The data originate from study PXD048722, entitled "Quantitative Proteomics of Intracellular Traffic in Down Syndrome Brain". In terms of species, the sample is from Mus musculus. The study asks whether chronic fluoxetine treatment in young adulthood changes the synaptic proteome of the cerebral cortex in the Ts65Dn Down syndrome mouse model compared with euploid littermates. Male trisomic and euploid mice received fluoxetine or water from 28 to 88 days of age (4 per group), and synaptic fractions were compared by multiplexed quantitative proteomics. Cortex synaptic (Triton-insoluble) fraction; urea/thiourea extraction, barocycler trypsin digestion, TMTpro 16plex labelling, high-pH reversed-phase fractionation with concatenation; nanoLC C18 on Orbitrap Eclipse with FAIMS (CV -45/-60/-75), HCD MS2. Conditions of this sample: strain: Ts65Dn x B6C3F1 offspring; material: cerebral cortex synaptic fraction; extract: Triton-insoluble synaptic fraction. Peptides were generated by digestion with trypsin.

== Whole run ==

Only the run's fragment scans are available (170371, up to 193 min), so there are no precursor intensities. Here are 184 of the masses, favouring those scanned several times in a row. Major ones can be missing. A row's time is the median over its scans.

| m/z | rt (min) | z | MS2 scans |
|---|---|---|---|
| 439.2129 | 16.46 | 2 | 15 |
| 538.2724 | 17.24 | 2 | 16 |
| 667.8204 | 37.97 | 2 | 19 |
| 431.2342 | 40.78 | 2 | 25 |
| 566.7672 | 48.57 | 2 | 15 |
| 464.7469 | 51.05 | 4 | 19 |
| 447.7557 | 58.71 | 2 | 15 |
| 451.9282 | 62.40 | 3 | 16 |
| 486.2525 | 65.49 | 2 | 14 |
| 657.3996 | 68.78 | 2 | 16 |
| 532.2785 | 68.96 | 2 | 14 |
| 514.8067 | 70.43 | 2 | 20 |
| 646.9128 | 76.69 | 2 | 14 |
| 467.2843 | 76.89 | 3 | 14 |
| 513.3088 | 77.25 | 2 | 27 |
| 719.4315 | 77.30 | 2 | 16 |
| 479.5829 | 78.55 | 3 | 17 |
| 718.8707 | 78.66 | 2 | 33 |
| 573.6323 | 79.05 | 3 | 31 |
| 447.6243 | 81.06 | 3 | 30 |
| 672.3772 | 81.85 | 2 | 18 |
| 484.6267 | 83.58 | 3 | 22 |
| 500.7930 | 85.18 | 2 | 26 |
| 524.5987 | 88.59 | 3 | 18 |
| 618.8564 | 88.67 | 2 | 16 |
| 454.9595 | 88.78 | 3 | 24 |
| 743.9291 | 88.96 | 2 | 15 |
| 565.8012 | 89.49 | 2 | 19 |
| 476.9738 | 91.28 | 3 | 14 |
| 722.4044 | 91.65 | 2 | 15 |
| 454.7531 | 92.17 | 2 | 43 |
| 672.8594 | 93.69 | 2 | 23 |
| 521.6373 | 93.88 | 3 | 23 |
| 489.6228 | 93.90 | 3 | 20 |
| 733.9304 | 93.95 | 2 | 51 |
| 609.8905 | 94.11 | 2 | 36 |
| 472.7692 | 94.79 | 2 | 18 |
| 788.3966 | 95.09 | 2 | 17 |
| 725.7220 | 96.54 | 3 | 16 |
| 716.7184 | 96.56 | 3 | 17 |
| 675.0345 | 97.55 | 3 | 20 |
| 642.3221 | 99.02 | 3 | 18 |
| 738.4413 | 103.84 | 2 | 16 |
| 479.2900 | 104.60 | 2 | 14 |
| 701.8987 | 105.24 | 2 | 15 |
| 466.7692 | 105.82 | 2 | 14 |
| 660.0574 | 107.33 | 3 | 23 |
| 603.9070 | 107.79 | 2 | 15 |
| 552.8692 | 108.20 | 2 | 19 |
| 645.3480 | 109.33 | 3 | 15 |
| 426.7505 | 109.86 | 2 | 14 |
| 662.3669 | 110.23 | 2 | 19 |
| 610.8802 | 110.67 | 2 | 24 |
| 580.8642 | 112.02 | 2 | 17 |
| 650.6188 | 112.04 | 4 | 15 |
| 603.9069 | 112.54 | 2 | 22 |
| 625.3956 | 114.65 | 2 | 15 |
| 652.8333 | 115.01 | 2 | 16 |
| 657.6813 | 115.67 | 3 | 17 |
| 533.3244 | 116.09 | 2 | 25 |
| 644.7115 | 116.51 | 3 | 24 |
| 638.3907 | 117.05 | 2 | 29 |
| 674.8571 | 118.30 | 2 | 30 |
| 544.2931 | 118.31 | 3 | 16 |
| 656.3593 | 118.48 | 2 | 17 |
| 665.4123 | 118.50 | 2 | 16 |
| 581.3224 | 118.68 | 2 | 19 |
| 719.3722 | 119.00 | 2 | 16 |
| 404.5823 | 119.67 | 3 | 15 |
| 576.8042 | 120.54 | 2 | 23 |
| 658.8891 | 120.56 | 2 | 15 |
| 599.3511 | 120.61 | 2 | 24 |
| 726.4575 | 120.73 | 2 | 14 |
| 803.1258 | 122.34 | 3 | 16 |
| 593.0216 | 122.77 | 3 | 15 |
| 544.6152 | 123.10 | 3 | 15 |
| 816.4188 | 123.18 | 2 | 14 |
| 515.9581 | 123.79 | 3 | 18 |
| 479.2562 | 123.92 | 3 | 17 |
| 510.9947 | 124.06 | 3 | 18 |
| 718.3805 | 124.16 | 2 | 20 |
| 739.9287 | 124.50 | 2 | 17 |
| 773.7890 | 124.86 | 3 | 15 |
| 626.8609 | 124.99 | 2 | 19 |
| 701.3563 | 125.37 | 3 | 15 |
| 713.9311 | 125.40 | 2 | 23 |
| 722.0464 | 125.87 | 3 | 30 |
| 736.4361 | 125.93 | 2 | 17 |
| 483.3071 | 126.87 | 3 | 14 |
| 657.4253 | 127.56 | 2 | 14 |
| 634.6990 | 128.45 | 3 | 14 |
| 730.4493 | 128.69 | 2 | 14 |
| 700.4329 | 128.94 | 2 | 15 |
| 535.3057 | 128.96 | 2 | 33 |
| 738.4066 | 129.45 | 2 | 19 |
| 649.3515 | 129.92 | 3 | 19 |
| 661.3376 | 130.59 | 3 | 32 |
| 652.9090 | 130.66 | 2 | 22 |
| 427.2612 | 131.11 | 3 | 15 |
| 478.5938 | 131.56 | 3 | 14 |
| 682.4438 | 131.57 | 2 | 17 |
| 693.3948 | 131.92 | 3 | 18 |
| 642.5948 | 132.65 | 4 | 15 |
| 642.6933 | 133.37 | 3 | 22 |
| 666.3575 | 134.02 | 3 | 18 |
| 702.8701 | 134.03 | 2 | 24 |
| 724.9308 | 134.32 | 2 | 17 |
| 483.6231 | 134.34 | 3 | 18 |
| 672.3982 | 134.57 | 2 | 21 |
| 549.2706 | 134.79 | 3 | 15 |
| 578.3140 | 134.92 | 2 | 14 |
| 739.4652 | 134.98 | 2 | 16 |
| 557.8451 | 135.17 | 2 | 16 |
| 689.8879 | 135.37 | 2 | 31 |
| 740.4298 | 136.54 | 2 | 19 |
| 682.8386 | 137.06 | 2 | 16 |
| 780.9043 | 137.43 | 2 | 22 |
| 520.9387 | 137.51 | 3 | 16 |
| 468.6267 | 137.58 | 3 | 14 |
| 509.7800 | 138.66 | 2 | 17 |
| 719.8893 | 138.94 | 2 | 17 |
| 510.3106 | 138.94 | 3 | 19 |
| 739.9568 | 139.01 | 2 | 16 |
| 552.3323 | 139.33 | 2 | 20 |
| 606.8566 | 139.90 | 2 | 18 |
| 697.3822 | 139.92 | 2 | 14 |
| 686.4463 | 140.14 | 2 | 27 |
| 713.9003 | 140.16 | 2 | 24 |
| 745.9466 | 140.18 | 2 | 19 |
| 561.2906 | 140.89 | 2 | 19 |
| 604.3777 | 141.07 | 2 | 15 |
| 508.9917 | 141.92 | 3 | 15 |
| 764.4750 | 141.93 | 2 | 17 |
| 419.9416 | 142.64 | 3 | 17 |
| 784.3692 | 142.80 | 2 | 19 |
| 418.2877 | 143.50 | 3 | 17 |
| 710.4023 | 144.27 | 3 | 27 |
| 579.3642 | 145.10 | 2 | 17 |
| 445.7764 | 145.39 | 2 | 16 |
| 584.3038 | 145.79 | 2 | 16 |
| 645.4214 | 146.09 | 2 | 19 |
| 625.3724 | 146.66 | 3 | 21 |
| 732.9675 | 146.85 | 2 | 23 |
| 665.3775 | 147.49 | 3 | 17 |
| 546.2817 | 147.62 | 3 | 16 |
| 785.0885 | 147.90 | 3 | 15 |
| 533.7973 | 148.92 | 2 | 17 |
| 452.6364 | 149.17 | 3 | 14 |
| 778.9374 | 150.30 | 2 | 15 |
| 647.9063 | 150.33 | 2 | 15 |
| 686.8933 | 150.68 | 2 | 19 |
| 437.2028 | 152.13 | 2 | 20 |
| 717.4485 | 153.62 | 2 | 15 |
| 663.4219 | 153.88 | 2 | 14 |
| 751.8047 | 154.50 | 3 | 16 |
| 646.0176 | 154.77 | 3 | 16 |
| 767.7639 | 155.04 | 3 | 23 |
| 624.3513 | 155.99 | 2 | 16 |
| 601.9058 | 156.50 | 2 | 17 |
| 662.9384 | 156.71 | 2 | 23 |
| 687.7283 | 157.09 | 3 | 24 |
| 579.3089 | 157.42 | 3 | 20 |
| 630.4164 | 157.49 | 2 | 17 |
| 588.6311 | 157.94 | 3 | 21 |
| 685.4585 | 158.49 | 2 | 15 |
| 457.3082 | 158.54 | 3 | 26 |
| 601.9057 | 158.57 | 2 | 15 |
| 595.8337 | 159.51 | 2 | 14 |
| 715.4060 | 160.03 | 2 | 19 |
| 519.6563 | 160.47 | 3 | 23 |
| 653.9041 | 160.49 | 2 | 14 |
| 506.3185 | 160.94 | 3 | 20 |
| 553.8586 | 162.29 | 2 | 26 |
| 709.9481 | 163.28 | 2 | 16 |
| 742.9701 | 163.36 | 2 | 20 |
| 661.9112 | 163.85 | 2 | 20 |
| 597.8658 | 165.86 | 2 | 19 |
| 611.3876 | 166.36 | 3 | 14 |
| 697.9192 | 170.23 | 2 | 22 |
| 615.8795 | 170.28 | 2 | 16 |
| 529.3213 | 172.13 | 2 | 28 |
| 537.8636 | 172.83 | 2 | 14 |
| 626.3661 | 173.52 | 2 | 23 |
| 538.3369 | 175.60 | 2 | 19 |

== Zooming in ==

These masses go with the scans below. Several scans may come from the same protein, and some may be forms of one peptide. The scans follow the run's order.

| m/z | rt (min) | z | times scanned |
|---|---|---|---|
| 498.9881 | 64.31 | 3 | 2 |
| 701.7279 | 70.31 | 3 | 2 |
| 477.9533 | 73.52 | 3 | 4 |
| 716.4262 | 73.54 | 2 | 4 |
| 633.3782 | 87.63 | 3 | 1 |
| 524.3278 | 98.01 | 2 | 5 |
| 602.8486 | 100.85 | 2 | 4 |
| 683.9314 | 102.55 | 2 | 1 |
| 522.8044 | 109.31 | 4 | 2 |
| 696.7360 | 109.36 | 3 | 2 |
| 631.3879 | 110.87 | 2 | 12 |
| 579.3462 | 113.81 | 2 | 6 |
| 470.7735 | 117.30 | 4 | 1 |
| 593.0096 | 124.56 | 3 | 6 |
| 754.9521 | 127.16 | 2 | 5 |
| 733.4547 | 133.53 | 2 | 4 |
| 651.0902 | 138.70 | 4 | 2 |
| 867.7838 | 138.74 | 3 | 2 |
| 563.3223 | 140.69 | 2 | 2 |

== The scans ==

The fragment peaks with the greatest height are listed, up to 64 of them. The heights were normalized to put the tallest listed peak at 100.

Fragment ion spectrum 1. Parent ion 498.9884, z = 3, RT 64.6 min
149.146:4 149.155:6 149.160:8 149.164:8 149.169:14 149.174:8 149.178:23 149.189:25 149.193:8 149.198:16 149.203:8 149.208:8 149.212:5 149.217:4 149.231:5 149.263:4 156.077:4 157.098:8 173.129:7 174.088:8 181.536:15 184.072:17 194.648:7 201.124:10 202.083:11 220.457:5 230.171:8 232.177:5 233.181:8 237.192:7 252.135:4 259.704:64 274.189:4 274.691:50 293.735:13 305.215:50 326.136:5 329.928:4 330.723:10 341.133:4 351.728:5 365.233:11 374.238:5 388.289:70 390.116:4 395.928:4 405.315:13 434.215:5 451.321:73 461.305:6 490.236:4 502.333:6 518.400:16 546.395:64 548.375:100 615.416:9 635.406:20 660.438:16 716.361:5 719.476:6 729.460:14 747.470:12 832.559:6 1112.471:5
First choice: K[TMTpro]INSLSPK[TMTpro]
Chance of being right: 85%
From: Leucine-rich glioma-inactivated protein 1 (Lgi1, Q9JIA1)
Marked peaks: y2 548.375, y1 451.321, b2 546.395, y2 2+ 274.691, whole tag 305.215, y3 635.406, internal NS-H2O 184.072, b3 660.438, a2 518.400, b4-H2O 729.460, a1 405.315, b4 747.470, internal NS 202.083, b4-H2O 2+ 365.233, b3 2+ 330.723, internal SL 201.124, internal NS-CO 174.088, internal SL-CO 173.129, a4 719.476, b4 2+ 374.238

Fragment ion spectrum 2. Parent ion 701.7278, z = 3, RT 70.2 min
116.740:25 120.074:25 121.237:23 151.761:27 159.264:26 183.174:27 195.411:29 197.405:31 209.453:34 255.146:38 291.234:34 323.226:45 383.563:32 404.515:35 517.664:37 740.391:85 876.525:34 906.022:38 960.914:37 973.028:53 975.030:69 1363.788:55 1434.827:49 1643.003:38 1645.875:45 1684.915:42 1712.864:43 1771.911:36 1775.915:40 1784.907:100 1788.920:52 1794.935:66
First choice: [TMTpro]-NSYATTENK[TMTpro]TLPR
Chance of being right: 90%
From: BAR/IMD domain-containing adapter protein 2 (Baiap2, Q8BKX1)
Marked peaks: b4 740.391, y9 1363.788, y10 1434.827, y12 1684.915, y2-NH3 255.146

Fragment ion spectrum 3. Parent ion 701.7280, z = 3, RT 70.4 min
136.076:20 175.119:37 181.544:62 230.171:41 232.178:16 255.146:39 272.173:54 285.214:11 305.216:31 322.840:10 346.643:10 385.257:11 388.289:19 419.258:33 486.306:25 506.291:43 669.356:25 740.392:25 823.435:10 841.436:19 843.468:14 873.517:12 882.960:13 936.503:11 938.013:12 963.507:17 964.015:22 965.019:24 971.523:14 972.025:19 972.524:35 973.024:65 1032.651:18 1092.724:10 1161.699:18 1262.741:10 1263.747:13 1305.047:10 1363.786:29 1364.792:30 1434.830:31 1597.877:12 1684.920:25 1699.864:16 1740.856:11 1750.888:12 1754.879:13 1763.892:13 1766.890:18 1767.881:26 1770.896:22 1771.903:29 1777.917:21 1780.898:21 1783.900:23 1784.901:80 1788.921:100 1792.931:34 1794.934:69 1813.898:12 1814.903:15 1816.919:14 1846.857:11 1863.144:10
Same precursor as scan 2 and at about the same time. Shared peaks include scan 2's b4, y9, y10 and y12.
First choice: [TMTpro]-NSYATTENK[TMTpro]TLPR
Chance of being right: 99%
From: BAR/IMD domain-containing adapter protein 2 (Baiap2, Q8BKX1)
Marked peaks: y2 272.173, b2 506.291, y2-NH3 255.146, y1 175.119, b1 419.258, y10 1434.830, whole tag 305.216, y9 13C 1364.792, y9 1363.786, b4 740.392, y4 486.306, b3 669.356, y12 1684.920, imm(Y) 136.076, b5 841.436, y6 1032.651, y7 1161.699, y8 13C 1263.747, y11 1597.877, y3 385.257, y8 1262.741, b5-H2O 823.435

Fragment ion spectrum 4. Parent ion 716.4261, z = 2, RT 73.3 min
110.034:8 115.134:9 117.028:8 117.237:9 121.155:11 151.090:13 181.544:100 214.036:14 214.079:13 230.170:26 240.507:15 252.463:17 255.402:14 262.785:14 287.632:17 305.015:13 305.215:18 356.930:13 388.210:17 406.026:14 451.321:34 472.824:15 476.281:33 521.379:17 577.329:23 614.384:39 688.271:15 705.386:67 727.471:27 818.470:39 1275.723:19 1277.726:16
First choice: [TMTpro]-GNTQIYK[TMTpro]
Chance of being right: 99%
From: Leucine-rich glioma-inactivated protein 1 (Lgi1, Q9JIA1)
Marked peaks: b4 705.386, b5 818.470, y2 614.384, y1 451.321, b2 476.281, y3 727.471, b3 577.329, whole tag 305.215

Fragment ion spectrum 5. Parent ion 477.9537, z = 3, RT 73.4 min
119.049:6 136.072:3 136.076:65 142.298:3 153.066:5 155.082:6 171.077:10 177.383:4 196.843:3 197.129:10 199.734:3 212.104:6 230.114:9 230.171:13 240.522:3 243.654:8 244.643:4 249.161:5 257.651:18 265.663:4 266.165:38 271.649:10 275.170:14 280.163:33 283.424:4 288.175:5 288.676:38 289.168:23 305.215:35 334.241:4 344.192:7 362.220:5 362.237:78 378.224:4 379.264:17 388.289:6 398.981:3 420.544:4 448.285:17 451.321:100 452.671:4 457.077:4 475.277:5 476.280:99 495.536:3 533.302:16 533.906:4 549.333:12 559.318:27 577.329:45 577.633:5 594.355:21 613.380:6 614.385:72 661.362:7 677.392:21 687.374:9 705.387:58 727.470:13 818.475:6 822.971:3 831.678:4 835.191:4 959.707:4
The same neutral mass as scan 4, in a different charge state and at about the same time. The peaks in common include that scan's b2, b3, b4, b5, y1, y2 and y3.
First choice: [TMTpro]-GNTQIYK[TMTpro]
Chance of being right: 99%
From: Leucine-rich glioma-inactivated protein 1 (Lgi1, Q9JIA1)
Marked peaks: y1 451.321, b2 476.280, b1 362.237, y2 614.385, imm(Y) 136.076, b4 705.387, b3 577.329, whole tag 305.215, b3-H2O 559.318, a4 677.392, a2 448.285, y3 727.470, a3 549.333, internal TQ 230.114, b4-H2O 687.374, b5 818.475, internal TQ-H2O 212.104, a1 334.241

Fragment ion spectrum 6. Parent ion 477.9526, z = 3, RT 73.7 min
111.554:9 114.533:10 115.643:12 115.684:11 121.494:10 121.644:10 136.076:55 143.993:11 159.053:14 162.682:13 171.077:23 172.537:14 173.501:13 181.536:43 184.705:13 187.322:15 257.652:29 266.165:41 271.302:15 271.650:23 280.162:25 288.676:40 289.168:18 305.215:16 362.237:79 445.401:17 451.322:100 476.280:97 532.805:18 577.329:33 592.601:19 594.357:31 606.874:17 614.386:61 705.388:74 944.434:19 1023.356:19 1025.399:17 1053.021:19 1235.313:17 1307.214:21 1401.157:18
Same neutral mass as scan 4, at another charge and at about the same time. Recurring here: that scan's b2, b3, b4, y1 and y2.
First choice: [TMTpro]-GNTQIYK[TMTpro]
Chance of being right: 99%
From: Leucine-rich glioma-inactivated protein 1 (Lgi1, Q9JIA1)
Marked peaks: y1 451.322, b2 476.280, b1 362.237, b4 705.388, y2 614.386, imm(Y) 136.076, b3 577.329, whole tag 305.215

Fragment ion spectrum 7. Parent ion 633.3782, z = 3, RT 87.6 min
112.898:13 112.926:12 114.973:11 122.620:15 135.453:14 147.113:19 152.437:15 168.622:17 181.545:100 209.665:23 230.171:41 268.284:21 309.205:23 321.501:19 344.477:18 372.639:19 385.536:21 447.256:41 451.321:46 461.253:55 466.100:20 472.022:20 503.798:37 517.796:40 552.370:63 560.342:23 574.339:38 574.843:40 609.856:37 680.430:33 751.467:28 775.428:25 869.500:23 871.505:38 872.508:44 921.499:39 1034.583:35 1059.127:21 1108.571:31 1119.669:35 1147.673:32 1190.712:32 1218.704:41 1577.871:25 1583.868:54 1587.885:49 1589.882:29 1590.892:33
First choice: [TMTpro]-TRTEELIAQTK[TMTpro]
Chance of being right: 99%
From: Neurolysin, mitochondrial (Nln, Q91YP2)
Marked peaks: y2 552.370, b5 2+ 461.253, y1 451.321, b8 1218.704, b6 2+ 517.796, b7 2+ 13C 574.843, b5 921.499, b7 2+ 574.339, b8 2+ 609.856, a7 1119.669, b6 1034.583, y3 680.430, a8 1190.712, b7 1147.673, y4 751.467, b4-NH3 775.428

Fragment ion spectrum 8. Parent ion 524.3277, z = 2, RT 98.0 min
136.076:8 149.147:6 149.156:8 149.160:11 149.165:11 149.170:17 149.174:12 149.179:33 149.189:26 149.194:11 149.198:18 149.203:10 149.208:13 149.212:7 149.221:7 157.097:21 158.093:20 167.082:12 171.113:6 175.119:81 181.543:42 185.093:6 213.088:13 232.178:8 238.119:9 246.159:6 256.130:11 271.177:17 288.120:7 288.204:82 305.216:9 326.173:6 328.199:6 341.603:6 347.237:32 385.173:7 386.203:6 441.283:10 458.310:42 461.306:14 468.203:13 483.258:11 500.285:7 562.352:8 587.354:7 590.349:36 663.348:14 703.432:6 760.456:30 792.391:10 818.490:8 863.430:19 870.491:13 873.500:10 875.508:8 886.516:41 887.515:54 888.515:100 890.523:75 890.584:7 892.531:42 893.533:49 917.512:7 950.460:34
First choice: [TMTpro]-GVELGLR
Chance of being right: 90%
From: Adenylate cyclase type 6 (Adcy6, Q01341)
Marked peaks: y2 288.204, y1 175.119, y4 458.310, b3 590.349, b5 760.456, y1-NH3 158.093, y2-NH3 271.177, b2 461.306, y4-NH3 441.283, whole tag 305.216, a3 562.352, y5 587.354, b4 703.432, y3-NH3 328.199

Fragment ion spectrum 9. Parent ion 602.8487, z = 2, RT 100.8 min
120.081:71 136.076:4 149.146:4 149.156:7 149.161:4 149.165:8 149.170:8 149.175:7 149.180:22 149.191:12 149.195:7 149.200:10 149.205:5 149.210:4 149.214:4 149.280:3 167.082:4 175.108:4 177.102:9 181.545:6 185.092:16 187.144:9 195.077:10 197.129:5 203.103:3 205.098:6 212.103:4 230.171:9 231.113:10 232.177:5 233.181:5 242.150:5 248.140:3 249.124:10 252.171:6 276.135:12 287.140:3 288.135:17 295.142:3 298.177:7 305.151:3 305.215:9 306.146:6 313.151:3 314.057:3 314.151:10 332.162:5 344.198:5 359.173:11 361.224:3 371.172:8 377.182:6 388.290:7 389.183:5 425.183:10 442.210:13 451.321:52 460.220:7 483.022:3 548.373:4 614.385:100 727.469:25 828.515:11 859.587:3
First choice: AGFTTIYK[TMTpro]
Chance of being right: 99%
From: Leucine-rich glioma-inactivated protein 1 (Lgi1, Q9JIA1)
Marked peaks: y2 614.385, imm(F) 120.081, y1 451.321, y3 727.469, internal GFT-H2O 288.135, internal TT-H2O 185.092, b3 276.135, y4 828.515, b4-H2O 359.173, internal FT-H2O 231.113, internal FT 249.124, internal GF-CO 177.102, whole tag 305.215, b5-H2O 460.220, internal GF 205.098, internal GFT 306.146, b4 377.182, imm(Y) 136.076, internal TT-CO 175.108, a3 248.140, internal TT 203.103

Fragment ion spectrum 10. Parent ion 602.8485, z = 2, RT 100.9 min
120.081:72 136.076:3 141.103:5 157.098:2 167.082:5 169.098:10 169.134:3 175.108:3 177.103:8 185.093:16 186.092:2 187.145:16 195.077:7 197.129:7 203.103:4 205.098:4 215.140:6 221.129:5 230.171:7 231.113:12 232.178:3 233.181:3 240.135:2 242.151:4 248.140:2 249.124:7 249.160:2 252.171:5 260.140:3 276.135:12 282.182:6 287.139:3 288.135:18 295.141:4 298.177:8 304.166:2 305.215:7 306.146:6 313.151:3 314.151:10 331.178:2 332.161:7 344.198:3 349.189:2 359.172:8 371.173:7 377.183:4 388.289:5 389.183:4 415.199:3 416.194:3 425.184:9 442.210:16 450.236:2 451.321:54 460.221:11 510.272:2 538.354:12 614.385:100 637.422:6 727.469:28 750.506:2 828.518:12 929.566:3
Same precursor as scan 9 and at about the same time. Shared peaks include that scan's b3, b4, y1, y2, y3 and y4.
First choice: AGFTTIYK[TMTpro]
Chance of being right: 99%
From: Leucine-rich glioma-inactivated protein 1 (Lgi1, Q9JIA1)
Marked peaks: y2 614.385, imm(F) 120.081, y1 451.321, y3 727.469, internal GFT-H2O 288.135, internal TI-CO 187.145, internal TT-H2O 185.093, internal FT-H2O 231.113, y4 828.518, b3 276.135, b5-H2O 460.221, b4-H2O 359.172, internal GF-CO 177.103, internal FT 249.124, internal TI-H2O 197.129, whole tag 305.215, internal TI 215.140, internal GFT 306.146, internal FT-CO 221.129, internal GF 205.098, internal TT 203.103, b4 377.183, y5 929.566, imm(Y) 136.076, internal TT-CO 175.108, a4 349.189, a3 248.140

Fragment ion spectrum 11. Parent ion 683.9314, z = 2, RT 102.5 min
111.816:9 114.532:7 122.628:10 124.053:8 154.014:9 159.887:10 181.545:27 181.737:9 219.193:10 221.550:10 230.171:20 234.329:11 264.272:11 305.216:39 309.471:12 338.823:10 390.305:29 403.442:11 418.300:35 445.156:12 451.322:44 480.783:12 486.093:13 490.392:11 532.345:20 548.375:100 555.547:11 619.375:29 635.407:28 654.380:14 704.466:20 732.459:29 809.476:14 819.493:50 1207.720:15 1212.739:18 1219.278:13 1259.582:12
Compared with scan 1, the neutral mass is about 128.10 Da lighter. The peaks in common include that scan's y1, y2 and y3. Shifted by that mass: that scan's b2 to 418.300 (b1 here), b3 to 532.345 (b2 here), b4 to 619.375 (b3 here).
First choice: [TMTpro]-INSLSPK[TMTpro]
Chance of being right: 98%
From: Leucine-rich glioma-inactivated protein 1 (Lgi1, Q9JIA1)
Marked peaks: y2 548.375, b5 819.493, y1 451.322, whole tag 305.216, b1 418.300, a1 390.305, b4 732.459, b3 619.375, y3 635.407, a4 704.466, b2 532.345

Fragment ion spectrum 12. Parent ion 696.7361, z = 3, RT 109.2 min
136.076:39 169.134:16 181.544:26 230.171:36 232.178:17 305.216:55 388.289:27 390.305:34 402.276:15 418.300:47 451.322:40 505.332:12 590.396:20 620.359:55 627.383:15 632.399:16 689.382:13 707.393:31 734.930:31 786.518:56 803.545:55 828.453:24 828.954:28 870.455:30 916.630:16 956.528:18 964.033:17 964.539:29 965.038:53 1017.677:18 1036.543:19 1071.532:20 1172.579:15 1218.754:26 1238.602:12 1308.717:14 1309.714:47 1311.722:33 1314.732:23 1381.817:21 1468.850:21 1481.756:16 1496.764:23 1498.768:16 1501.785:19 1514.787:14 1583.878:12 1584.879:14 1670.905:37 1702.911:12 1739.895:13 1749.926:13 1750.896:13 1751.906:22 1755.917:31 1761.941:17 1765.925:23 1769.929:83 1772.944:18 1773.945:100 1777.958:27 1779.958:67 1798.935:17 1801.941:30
First choice: [TMTpro]-LSDSYSNTLPVRK[TMTpro]
Chance of being right: 99%
From: BAR/IMD domain-containing adapter protein 2 (Baiap2, Q8BKX1)
Marked peaks: y4-NH3 786.518, y4 803.545, b3 620.359, whole tag 305.216, b1 418.300, y1 451.322, imm(Y) 136.076, y12 1670.905, a1 390.305, y10 2+ 734.930, b4 707.393, b5 870.455, y8 1218.754, y9 1381.817, y10 1468.850, y2-NH3 590.396, b7 1071.532, y6 1017.677, y5 916.630, y4 2+ 402.276, b8 1172.579, y11 13C 1584.879, b4-H2O 689.382, b2 505.332, y11 1583.878

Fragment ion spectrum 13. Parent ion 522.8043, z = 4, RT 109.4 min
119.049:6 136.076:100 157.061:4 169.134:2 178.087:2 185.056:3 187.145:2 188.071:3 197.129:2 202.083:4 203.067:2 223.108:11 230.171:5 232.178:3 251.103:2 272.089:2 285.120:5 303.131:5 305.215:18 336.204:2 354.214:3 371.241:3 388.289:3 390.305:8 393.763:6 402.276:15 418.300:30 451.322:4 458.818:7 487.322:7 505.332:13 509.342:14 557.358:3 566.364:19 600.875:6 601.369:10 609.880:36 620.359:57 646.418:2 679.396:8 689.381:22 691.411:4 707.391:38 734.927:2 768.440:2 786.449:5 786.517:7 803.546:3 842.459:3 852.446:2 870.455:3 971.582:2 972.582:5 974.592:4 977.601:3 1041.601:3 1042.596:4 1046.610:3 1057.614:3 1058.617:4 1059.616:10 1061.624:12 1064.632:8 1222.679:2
Same neutral mass as scan 12, at another charge and at about the same time. The peaks in common include scan 12's b2, b3, b4, b5, y1, y4, y4 2+ and y10 2+.
First choice: [TMTpro]-LSDSYSNTLPVRK[TMTpro]
Chance of being right: 99%
From: BAR/IMD domain-containing adapter protein 2 (Baiap2, Q8BKX1)
Marked peaks: imm(Y) 136.076, b3 620.359, b4 707.391, y8 2+ 609.880, b1 418.300, b4-H2O 689.381, y7 2+ 566.364, whole tag 305.215, y4 2+ 402.276, y6 2+ 509.342, b2 505.332, internal SY-CO 223.108, y8-NH3 2+ 601.369, a4 679.396, a1 390.305, y5 2+ 458.818, b2-H2O 487.322, y4-NH3 786.517, y8-H2O 2+ 600.875, y4-NH3 2+ 393.763, internal SNT 303.131, internal SNT-H2O 285.120, y1 451.322, internal SN 202.083, y9 2+ 691.411, y4 803.546, a5 842.459, y7-H2O 2+ 557.358, internal SD-H2O 185.056, b5 870.455, internal PV-CO 169.134, internal SD 203.067, internal PV 197.129, y10 2+ 734.927, internal SY 251.103, b5-H2O 852.446

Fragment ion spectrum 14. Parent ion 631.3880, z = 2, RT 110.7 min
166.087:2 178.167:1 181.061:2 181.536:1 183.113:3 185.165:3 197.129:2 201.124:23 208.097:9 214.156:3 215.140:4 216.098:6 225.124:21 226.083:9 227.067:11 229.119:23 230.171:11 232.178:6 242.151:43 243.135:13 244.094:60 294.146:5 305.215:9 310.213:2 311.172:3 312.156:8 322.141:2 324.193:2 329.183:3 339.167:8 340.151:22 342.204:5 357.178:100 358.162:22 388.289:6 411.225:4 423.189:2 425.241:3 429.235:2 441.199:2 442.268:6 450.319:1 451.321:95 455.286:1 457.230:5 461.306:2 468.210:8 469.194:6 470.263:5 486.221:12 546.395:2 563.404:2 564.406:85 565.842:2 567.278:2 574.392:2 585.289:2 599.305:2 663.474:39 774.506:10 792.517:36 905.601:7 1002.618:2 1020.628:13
First choice: IQDIEVLK[TMTpro]
Chance of being right: 99%
From: Leucine-rich glioma-inactivated protein 1 (Lgi1, Q9JIA1)
Marked peaks: b3 357.178, y1 451.321, y2 564.406, internal QD 244.094, b2 242.151, y3 663.474, y4 792.517, internal DI-CO 201.124, internal DI 229.119, internal DIE 358.162, b3-NH3 340.151, b2-NH3 225.124, internal IE 243.135, y6 1020.628, internal QDIE 486.221, y4-H2O 774.506, whole tag 305.215, b3-H2O 339.167, y5 905.601, a4 442.268, internal QD-CO 216.098, b4 470.263, internal IEV 342.204, internal DIEV 457.230, internal IE-CO 215.140, a2 214.156, a3 329.183, b5 599.305, y6-H2O 1002.618, internal IEV-H2O 324.193, y2-H2O 546.395, y7-H2O 2+ 565.842, internal IEVL 455.286

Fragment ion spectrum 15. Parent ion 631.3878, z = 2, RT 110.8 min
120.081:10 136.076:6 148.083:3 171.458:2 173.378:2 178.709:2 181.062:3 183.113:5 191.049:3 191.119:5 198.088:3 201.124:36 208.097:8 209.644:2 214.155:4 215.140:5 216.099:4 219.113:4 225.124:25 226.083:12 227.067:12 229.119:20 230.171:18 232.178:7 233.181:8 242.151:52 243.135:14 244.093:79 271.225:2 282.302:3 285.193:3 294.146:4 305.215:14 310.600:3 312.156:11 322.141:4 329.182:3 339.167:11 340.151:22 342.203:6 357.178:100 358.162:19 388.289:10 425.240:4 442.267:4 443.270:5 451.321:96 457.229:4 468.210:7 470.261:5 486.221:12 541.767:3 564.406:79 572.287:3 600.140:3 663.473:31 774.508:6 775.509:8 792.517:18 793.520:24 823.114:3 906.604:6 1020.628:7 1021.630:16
Same precursor as scan 14 and at about the same time. Shared peaks include scan 14's b2, b3, b4, y1, y2, y3, y4 and y6.
First choice: IQDIEVLK[TMTpro]
Chance of being right: 99%
From: Leucine-rich glioma-inactivated protein 1 (Lgi1, Q9JIA1)
Marked peaks: b3 357.178, y1 451.321, y2 564.406, internal QD 244.093, b2 242.151, internal DI-CO 201.124, y3 663.473, b2-NH3 225.124, b3-NH3 340.151, internal DI 229.119, internal DIE 358.162, y4 792.517, whole tag 305.215, internal IE 243.135, internal QDIE 486.221, b3-H2O 339.167, y6 1020.628, y4-H2O 774.508, internal IEV 342.203, internal IE-CO 215.140, b4 470.261, a2 214.155, internal QD-CO 216.099, internal DIEV 457.229, a4 442.267, a3 329.182

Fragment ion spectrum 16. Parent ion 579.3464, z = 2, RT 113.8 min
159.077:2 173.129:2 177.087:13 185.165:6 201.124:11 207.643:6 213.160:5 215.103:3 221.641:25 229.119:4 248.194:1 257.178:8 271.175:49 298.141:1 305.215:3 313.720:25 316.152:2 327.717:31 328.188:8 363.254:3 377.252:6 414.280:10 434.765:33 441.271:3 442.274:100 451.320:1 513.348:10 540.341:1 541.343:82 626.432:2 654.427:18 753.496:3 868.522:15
First choice: [TMTpro]-HVIVDLSA
Chance of being right: 99%
From: Leucine-rich glioma-inactivated protein 1 (Lgi1, Q9JIA1)
Marked peaks: b1 442.274, b2 541.343, b5 2+ 434.765, b3 654.427, b5 868.522, y2 177.087, internal LS 201.124, a1 414.280, a2 513.348, internal IVD 328.188, internal VI-CO 185.165, b4 2+ 377.252, internal VI 213.160, internal DL 229.119, internal VD 215.103, whole tag 305.215, b4 753.496, internal IVDL 441.271, a3 626.432, internal DLS 316.152, internal LS-CO 173.129, y2-H2O 159.077, internal DLS-H2O 298.141

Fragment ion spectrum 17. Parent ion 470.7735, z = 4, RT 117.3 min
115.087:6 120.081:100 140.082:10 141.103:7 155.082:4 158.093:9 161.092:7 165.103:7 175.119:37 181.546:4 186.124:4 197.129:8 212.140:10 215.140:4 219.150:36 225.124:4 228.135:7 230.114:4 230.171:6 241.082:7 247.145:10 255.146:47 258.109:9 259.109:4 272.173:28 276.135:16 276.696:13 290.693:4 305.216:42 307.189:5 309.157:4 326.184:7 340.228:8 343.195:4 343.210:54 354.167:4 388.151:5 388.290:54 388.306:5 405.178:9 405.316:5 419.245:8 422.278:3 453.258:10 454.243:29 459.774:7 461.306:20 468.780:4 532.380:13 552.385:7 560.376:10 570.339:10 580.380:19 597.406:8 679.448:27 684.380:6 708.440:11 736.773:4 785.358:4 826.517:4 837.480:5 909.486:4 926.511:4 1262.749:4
First choice: FVK[TMTpro]FQELNVQAPR
Chance of being right: 99%
From: Leucine-rich glioma-inactivated protein 1 (Lgi1, Q9JIA1)
Marked peaks: imm(F) 120.081, y3 343.210, y2-NH3 255.146, whole tag 305.216, y1 175.119, a2 219.150, y4-NH3 454.243, y2 272.173, b3 679.448, internal K[TMTpro]F 580.380, internal FQ 276.135, internal VK[TMTpro] 532.380, internal K[TMTpro]FQ 708.440, y5 570.339, b2 247.145, y4-H2O 453.258, internal QE 258.109, internal FQE 405.178, y1-NH3 158.093, b3 2+ 340.228, internal K[TMTpro]F-CO 552.385, internal LN 228.135, y3-NH3 326.184, y6 684.380, internal K[TMTpro]FQE 837.480, internal QE-CO 230.114, y8 926.511, y8-NH3 909.486, b4 826.517

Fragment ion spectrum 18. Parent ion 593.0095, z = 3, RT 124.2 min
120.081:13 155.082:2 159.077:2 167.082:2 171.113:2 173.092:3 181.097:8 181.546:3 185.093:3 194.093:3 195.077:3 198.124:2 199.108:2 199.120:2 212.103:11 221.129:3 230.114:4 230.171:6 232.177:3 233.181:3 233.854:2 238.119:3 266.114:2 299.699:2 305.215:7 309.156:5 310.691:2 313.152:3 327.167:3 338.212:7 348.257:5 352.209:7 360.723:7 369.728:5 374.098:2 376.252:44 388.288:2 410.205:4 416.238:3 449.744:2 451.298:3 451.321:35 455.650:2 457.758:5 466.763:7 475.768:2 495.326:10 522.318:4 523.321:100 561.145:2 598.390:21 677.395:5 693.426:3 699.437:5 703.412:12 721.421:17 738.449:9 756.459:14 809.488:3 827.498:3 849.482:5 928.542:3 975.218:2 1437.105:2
First choice: [TMTpro]-AFPTQTAGTFK[TMTpro]
Chance of being right: 99%
From: BAR/IMD domain-containing adapter protein 2 (Baiap2, Q8BKX1)
Marked peaks: b2 523.321, b1 376.252, y1 451.321, y2 598.390, b4 721.421, y4 756.459, imm(F) 120.081, b4-H2O 703.412, internal TQ-H2O 212.103, a2 495.326, y4-H2O 738.449, internal PT-H2O 181.097, whole tag 305.215, y4-H2O 2+ 369.728, b5 849.482, a1 348.257, y3 699.437, internal PTQ-H2O 309.156, internal TQ 230.114, internal TA 173.092, y6 928.542, internal PTQ 327.167, a4 693.426, y5-H2O 809.488, y5 827.498, internal GT 159.077, y2 2+ 299.699, internal PT 199.108, internal PT-CO 171.113, internal TA-H2O 155.082

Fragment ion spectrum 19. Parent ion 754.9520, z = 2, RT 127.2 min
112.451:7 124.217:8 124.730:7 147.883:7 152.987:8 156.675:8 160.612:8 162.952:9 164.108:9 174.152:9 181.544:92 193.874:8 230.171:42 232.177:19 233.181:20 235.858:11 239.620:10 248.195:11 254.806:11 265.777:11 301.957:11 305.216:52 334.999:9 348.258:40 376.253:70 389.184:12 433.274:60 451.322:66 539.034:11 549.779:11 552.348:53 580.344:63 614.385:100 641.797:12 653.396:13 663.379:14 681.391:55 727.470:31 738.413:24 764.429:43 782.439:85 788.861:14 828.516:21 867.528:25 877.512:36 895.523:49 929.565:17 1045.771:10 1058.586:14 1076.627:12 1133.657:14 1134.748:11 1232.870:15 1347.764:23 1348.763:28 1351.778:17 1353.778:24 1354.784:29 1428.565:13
Against scan 9, this peptide measures about 304.21 Da heavier. Shared peaks include scan 9's y1, y2, y3 and y4. Moved by the same mass: that scan's b3 to 580.344, b4 to 681.391.
First choice: [TMTpro]-AGFTTIYK[TMTpro]
Chance of being right: 99%
From: Leucine-rich glioma-inactivated protein 1 (Lgi1, Q9JIA1)
Marked peaks: y2 614.385, b5 782.439, b1 376.253, y1 451.322, b3 580.344, b2 433.274, b4 681.391, a3 552.348, whole tag 305.216, b6 895.523, b5-H2O 764.429, a1 348.258, b6-H2O 877.512, y3 727.470, a6 867.528, y4 828.516, y5 929.565, b7 1058.586, y7 1133.657, b4-H2O 663.379, a4 653.396, y6 1076.627

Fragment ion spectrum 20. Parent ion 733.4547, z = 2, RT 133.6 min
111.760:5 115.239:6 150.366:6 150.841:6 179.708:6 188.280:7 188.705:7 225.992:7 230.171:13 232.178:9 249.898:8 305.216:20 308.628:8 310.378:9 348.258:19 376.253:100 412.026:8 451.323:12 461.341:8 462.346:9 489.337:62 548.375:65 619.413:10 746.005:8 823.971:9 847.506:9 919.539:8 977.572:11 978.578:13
First choice: [TMTpro]-ALPFNAPK[TMTpro]
Chance of being right: 99%
From: Coiled-coil domain-containing protein 124 (Ccdc124, Q9D8X2)
Marked peaks: b1 376.253, y2 548.375, b2 489.337, whole tag 305.216, a1 348.258, y6 13C 978.578, y1 451.323, y6 977.572, y3 619.413, b5 847.506, a2 461.341

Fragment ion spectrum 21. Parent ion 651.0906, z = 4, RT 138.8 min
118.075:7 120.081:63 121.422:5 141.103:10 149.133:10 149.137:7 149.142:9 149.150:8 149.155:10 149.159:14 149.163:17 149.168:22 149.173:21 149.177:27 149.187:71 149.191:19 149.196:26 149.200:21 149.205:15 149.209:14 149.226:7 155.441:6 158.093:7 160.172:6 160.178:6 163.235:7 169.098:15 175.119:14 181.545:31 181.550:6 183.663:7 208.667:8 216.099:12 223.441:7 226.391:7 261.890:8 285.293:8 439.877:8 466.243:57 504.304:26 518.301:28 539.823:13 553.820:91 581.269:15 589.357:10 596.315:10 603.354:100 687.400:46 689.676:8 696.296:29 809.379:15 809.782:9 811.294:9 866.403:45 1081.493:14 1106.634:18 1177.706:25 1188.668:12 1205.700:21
First choice: [TMTpro]-QRPYSVAVPAFSQGLDDYGAR
Chance of being right: 99%
From: BAR/IMD domain-containing adapter protein 2 (Baiap2, Q8BKX1)
Marked peaks: b8 2+ 603.354, b7 2+ 553.820, imm(F) 120.081, y4 466.243, b10 2+ 687.400, y8 866.403, y6 696.296, b6 2+ 518.301, a8 1177.706, b8 1205.700, b7 1106.634, y5 581.269, internal PA 169.098, y7 809.379, y10 1081.493, y1 175.119, b8-NH3 1188.668, internal SQ 216.099, internal PA-CO 141.103, y1-NH3 158.093

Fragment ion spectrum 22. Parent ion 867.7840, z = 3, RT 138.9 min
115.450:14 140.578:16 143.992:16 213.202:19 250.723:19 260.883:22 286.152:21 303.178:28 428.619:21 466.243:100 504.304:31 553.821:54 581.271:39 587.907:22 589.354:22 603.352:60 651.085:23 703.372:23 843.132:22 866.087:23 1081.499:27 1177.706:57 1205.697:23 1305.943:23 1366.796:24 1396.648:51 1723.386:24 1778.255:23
The same neutral mass as scan 21, in a different charge state and at about the same time. The peaks in common include scan 21's b7 2+, b8, b8 2+, y4, y5 and y10.
First choice: [TMTpro]-QRPYSVAVPAFSQGLDDYGAR
Chance of being right: 90%
From: BAR/IMD domain-containing adapter protein 2 (Baiap2, Q8BKX1)
Marked peaks: y4 466.243, b8 2+ 603.352, a8 1177.706, b7 2+ 553.821, y13 1396.648, y5 581.271, y3 303.178, y10 1081.499, b8 1205.697, y3-NH3 286.152

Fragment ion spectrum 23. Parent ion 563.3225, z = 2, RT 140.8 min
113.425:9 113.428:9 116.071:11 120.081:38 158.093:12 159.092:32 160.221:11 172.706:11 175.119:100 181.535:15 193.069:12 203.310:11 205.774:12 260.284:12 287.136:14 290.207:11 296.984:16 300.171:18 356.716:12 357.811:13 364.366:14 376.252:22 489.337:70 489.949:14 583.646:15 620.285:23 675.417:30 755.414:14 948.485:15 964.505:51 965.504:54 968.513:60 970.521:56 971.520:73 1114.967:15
First choice: unidentified

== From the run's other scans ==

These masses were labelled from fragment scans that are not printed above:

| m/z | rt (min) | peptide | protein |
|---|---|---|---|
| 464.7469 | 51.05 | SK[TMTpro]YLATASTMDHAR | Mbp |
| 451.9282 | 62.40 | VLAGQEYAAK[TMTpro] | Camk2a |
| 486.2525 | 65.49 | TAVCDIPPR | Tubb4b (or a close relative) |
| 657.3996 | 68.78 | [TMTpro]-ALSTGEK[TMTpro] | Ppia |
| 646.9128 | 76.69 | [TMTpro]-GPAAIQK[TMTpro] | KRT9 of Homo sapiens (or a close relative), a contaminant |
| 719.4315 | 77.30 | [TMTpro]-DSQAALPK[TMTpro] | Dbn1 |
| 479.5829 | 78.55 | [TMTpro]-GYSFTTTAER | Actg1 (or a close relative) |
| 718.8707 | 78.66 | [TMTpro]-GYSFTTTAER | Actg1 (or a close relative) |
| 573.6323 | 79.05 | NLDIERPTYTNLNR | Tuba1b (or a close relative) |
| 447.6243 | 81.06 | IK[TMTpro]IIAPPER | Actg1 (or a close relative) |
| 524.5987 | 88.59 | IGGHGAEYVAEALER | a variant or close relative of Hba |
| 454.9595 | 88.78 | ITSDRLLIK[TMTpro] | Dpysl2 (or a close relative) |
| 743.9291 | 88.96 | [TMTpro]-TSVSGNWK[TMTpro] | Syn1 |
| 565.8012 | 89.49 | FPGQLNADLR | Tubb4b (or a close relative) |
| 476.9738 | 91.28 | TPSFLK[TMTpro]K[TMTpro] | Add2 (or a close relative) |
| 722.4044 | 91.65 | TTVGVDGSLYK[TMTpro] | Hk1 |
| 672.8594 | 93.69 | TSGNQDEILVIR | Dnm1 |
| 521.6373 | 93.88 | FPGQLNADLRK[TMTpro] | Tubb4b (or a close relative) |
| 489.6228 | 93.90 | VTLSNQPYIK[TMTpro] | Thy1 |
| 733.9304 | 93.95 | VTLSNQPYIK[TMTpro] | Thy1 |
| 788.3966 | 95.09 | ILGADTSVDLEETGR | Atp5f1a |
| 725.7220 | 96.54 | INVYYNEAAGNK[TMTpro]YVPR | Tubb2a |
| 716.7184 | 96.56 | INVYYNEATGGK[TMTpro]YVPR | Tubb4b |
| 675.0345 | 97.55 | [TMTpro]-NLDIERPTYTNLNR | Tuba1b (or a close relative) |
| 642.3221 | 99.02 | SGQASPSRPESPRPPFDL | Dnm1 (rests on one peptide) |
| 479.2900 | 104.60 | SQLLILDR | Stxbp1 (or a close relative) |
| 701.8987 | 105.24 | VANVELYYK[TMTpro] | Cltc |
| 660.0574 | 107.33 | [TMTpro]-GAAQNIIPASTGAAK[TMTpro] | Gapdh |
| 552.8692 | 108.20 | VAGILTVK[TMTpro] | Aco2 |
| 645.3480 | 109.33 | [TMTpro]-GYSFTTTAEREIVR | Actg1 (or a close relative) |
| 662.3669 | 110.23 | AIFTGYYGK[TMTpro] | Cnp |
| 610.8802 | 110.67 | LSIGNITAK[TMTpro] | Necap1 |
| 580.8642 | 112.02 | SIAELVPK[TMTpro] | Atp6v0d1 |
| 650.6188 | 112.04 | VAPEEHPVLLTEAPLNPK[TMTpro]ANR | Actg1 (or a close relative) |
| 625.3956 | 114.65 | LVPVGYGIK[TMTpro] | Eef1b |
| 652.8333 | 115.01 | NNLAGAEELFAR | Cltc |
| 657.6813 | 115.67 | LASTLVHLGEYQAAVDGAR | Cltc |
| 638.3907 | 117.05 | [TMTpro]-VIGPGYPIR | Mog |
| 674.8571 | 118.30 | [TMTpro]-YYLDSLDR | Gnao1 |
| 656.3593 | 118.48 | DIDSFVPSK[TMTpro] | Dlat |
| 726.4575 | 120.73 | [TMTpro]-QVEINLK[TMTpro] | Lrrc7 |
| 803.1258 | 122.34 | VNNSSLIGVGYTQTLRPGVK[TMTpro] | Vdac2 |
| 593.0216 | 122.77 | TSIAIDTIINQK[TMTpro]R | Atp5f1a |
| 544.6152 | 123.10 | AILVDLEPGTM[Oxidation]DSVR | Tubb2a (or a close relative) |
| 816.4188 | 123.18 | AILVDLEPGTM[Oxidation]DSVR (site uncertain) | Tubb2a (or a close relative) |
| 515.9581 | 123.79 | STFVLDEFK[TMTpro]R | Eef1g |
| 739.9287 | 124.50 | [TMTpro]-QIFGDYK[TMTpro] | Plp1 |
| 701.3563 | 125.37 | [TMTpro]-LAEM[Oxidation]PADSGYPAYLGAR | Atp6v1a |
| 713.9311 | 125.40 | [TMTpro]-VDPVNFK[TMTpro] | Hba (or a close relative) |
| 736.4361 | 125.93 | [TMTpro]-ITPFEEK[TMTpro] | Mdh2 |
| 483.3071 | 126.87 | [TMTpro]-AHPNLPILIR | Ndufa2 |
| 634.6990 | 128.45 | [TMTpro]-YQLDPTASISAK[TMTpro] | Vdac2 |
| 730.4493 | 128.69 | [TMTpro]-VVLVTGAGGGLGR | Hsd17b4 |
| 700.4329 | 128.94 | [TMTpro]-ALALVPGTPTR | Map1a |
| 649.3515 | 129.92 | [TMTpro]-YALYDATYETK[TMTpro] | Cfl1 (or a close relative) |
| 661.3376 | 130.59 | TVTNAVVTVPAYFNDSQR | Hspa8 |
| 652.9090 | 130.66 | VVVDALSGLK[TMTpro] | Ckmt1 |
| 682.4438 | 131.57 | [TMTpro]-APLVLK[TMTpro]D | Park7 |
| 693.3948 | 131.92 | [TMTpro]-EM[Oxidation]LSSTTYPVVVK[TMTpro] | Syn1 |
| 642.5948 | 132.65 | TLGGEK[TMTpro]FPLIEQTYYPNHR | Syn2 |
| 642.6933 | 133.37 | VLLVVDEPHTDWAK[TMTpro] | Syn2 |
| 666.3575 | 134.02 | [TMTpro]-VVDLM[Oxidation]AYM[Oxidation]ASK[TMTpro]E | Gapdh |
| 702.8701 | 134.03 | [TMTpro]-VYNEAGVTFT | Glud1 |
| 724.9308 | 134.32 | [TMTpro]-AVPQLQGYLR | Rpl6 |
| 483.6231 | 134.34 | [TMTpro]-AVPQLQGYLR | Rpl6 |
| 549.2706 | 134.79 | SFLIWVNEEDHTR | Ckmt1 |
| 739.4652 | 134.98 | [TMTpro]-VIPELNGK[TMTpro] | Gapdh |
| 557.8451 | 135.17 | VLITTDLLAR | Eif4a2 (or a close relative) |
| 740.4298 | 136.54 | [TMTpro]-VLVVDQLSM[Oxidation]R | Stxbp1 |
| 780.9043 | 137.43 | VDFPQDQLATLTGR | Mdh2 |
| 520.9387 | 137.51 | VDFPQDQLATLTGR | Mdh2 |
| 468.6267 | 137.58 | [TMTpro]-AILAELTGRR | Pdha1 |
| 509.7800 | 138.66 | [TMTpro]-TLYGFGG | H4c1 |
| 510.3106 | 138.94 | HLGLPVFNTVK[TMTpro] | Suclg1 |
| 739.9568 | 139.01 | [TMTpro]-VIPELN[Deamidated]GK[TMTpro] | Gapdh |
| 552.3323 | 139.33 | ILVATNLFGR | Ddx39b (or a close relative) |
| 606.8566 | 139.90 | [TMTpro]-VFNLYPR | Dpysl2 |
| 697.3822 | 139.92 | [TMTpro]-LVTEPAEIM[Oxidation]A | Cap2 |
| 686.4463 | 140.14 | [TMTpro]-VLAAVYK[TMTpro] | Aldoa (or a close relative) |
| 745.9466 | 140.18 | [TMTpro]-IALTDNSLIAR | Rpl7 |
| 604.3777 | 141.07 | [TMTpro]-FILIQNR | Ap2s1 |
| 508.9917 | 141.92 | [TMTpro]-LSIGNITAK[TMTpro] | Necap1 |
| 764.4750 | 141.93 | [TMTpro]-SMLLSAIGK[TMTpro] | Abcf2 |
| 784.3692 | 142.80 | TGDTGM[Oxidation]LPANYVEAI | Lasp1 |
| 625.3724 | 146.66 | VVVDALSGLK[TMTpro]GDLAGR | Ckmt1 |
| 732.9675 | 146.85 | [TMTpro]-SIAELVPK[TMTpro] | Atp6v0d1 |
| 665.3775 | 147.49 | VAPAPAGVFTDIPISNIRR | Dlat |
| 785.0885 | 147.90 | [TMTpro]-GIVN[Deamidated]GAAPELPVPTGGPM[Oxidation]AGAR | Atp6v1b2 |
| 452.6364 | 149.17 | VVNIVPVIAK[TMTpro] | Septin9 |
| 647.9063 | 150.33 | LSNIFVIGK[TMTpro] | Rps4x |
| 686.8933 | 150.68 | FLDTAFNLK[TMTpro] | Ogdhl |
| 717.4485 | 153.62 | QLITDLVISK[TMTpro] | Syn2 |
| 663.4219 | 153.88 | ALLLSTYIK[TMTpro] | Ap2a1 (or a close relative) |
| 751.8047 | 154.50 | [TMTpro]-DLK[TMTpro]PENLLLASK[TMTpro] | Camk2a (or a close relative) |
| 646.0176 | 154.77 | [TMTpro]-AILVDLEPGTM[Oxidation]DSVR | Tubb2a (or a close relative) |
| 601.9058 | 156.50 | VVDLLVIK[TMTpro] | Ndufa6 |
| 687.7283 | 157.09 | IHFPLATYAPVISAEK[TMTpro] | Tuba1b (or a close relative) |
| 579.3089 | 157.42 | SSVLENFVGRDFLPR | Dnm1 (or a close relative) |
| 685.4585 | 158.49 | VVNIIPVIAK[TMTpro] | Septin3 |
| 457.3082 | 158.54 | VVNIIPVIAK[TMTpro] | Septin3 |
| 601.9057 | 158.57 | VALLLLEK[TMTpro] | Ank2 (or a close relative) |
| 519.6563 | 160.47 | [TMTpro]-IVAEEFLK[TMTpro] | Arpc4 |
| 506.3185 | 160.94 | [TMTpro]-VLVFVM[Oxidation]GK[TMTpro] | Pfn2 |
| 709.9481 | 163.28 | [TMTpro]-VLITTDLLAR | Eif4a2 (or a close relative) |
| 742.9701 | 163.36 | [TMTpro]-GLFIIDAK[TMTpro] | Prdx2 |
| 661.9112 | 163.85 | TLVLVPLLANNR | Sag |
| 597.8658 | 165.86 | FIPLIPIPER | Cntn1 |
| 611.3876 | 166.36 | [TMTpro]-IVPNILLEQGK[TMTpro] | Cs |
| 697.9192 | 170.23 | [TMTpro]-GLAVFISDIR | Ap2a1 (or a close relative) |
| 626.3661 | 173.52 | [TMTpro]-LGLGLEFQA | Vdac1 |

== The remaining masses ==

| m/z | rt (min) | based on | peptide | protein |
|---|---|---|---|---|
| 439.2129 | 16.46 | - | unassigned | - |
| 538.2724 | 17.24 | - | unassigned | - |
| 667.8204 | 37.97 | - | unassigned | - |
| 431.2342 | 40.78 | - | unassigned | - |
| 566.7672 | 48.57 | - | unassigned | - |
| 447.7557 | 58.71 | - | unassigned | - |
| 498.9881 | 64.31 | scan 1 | K[TMTpro]INSLSPK[TMTpro] | Lgi1 |
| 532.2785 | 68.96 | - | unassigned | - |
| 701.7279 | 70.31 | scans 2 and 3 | [TMTpro]-NSYATTENK[TMTpro]TLPR | Baiap2 |
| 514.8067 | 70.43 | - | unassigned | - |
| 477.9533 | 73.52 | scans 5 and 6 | [TMTpro]-GNTQIYK[TMTpro] | Lgi1 |
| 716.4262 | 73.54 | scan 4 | [TMTpro]-GNTQIYK[TMTpro] | Lgi1 |
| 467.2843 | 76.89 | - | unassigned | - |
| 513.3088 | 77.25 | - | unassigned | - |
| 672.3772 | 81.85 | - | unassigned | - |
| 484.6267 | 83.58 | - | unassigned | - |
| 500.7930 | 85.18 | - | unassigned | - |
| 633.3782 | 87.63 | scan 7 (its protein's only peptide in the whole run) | [TMTpro]-TRTEELIAQTK[TMTpro] | Nln (rests on one peptide) |
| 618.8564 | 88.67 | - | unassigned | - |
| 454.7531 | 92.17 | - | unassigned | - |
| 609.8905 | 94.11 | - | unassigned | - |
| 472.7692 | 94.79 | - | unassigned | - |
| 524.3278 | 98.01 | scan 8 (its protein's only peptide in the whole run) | [TMTpro]-GVELGLR | Adcy6 (rests on one peptide) |
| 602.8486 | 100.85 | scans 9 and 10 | AGFTTIYK[TMTpro] | Lgi1 |
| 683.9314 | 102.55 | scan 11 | [TMTpro]-INSLSPK[TMTpro] | Lgi1 |
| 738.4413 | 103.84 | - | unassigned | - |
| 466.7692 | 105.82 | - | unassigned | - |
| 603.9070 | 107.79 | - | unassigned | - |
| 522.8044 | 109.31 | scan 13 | [TMTpro]-LSDSYSNTLPVRK[TMTpro] | Baiap2 |
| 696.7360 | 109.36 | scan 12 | [TMTpro]-LSDSYSNTLPVRK[TMTpro] | Baiap2 |
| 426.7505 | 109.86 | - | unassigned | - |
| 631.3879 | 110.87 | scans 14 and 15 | IQDIEVLK[TMTpro] | Lgi1 |
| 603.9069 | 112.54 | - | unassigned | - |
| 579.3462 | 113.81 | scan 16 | [TMTpro]-HVIVDLSA | Lgi1 |
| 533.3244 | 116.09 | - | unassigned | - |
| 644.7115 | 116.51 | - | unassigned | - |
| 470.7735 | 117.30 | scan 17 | FVK[TMTpro]FQELNVQAPR | Lgi1 |
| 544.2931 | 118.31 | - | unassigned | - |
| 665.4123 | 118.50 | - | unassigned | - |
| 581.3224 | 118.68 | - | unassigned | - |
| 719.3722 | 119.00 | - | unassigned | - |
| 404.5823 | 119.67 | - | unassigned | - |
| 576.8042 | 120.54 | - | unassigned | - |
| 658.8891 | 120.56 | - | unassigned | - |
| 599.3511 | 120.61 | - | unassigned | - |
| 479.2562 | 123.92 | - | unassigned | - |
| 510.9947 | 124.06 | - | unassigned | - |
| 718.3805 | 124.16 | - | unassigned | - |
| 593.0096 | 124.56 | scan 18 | [TMTpro]-AFPTQTAGTFK[TMTpro] | Baiap2 |
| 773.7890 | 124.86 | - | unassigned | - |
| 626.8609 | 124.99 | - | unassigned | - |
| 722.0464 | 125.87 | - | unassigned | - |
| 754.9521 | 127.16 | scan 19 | [TMTpro]-AGFTTIYK[TMTpro] | Lgi1 |
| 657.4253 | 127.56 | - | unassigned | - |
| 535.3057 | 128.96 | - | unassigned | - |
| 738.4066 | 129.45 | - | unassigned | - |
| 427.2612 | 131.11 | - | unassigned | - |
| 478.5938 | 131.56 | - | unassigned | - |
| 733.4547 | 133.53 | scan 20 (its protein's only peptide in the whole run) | [TMTpro]-ALPFNAPK[TMTpro] | Ccdc124 (rests on one peptide) |
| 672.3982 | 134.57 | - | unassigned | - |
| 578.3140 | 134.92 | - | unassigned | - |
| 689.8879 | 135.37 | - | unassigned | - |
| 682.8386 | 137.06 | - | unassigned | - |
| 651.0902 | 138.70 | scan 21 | [TMTpro]-QRPYSVAVPAFSQGLDDYGAR | Baiap2 |
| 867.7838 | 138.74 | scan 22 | [TMTpro]-QRPYSVAVPAFSQGLDDYGAR | Baiap2 |
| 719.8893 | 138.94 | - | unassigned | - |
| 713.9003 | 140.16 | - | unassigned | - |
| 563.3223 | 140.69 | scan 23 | unassigned | - |
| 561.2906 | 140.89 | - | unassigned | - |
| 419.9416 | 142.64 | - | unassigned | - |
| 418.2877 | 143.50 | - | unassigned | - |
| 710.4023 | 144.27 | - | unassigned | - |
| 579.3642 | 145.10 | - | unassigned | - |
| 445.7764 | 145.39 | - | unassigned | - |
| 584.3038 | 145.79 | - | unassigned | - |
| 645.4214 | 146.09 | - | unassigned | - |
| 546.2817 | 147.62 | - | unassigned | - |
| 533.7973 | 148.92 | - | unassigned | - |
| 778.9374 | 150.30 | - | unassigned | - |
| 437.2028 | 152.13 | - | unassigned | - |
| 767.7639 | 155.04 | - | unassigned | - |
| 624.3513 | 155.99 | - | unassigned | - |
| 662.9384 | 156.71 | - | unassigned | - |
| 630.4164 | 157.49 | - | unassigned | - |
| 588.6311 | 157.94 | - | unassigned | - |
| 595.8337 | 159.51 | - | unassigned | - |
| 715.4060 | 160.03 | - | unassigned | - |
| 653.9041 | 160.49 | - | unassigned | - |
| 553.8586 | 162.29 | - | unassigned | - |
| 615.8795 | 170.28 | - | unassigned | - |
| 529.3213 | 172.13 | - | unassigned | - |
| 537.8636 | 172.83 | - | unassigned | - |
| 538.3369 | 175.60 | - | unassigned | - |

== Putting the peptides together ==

- Scans 1, 4, 5, 6, 9, 10, 11, 14, 15, 16, 17 and 19: 7 peptides of Leucine-rich glioma-inactivated protein 1 (Lgi1, Q9JIA1). These scans cover residues 210-217, 321-328, 354-361, 511-523 and 543-557 of its 557 residues.
- Scans 2, 3, 12, 13, 18, 21 and 22: 4 peptides of BAR/IMD domain-containing adapter protein 2 (Baiap2, Q8BKX1). These scans cover residues 334-346, 352-364 and 478-509 of its 535 residues.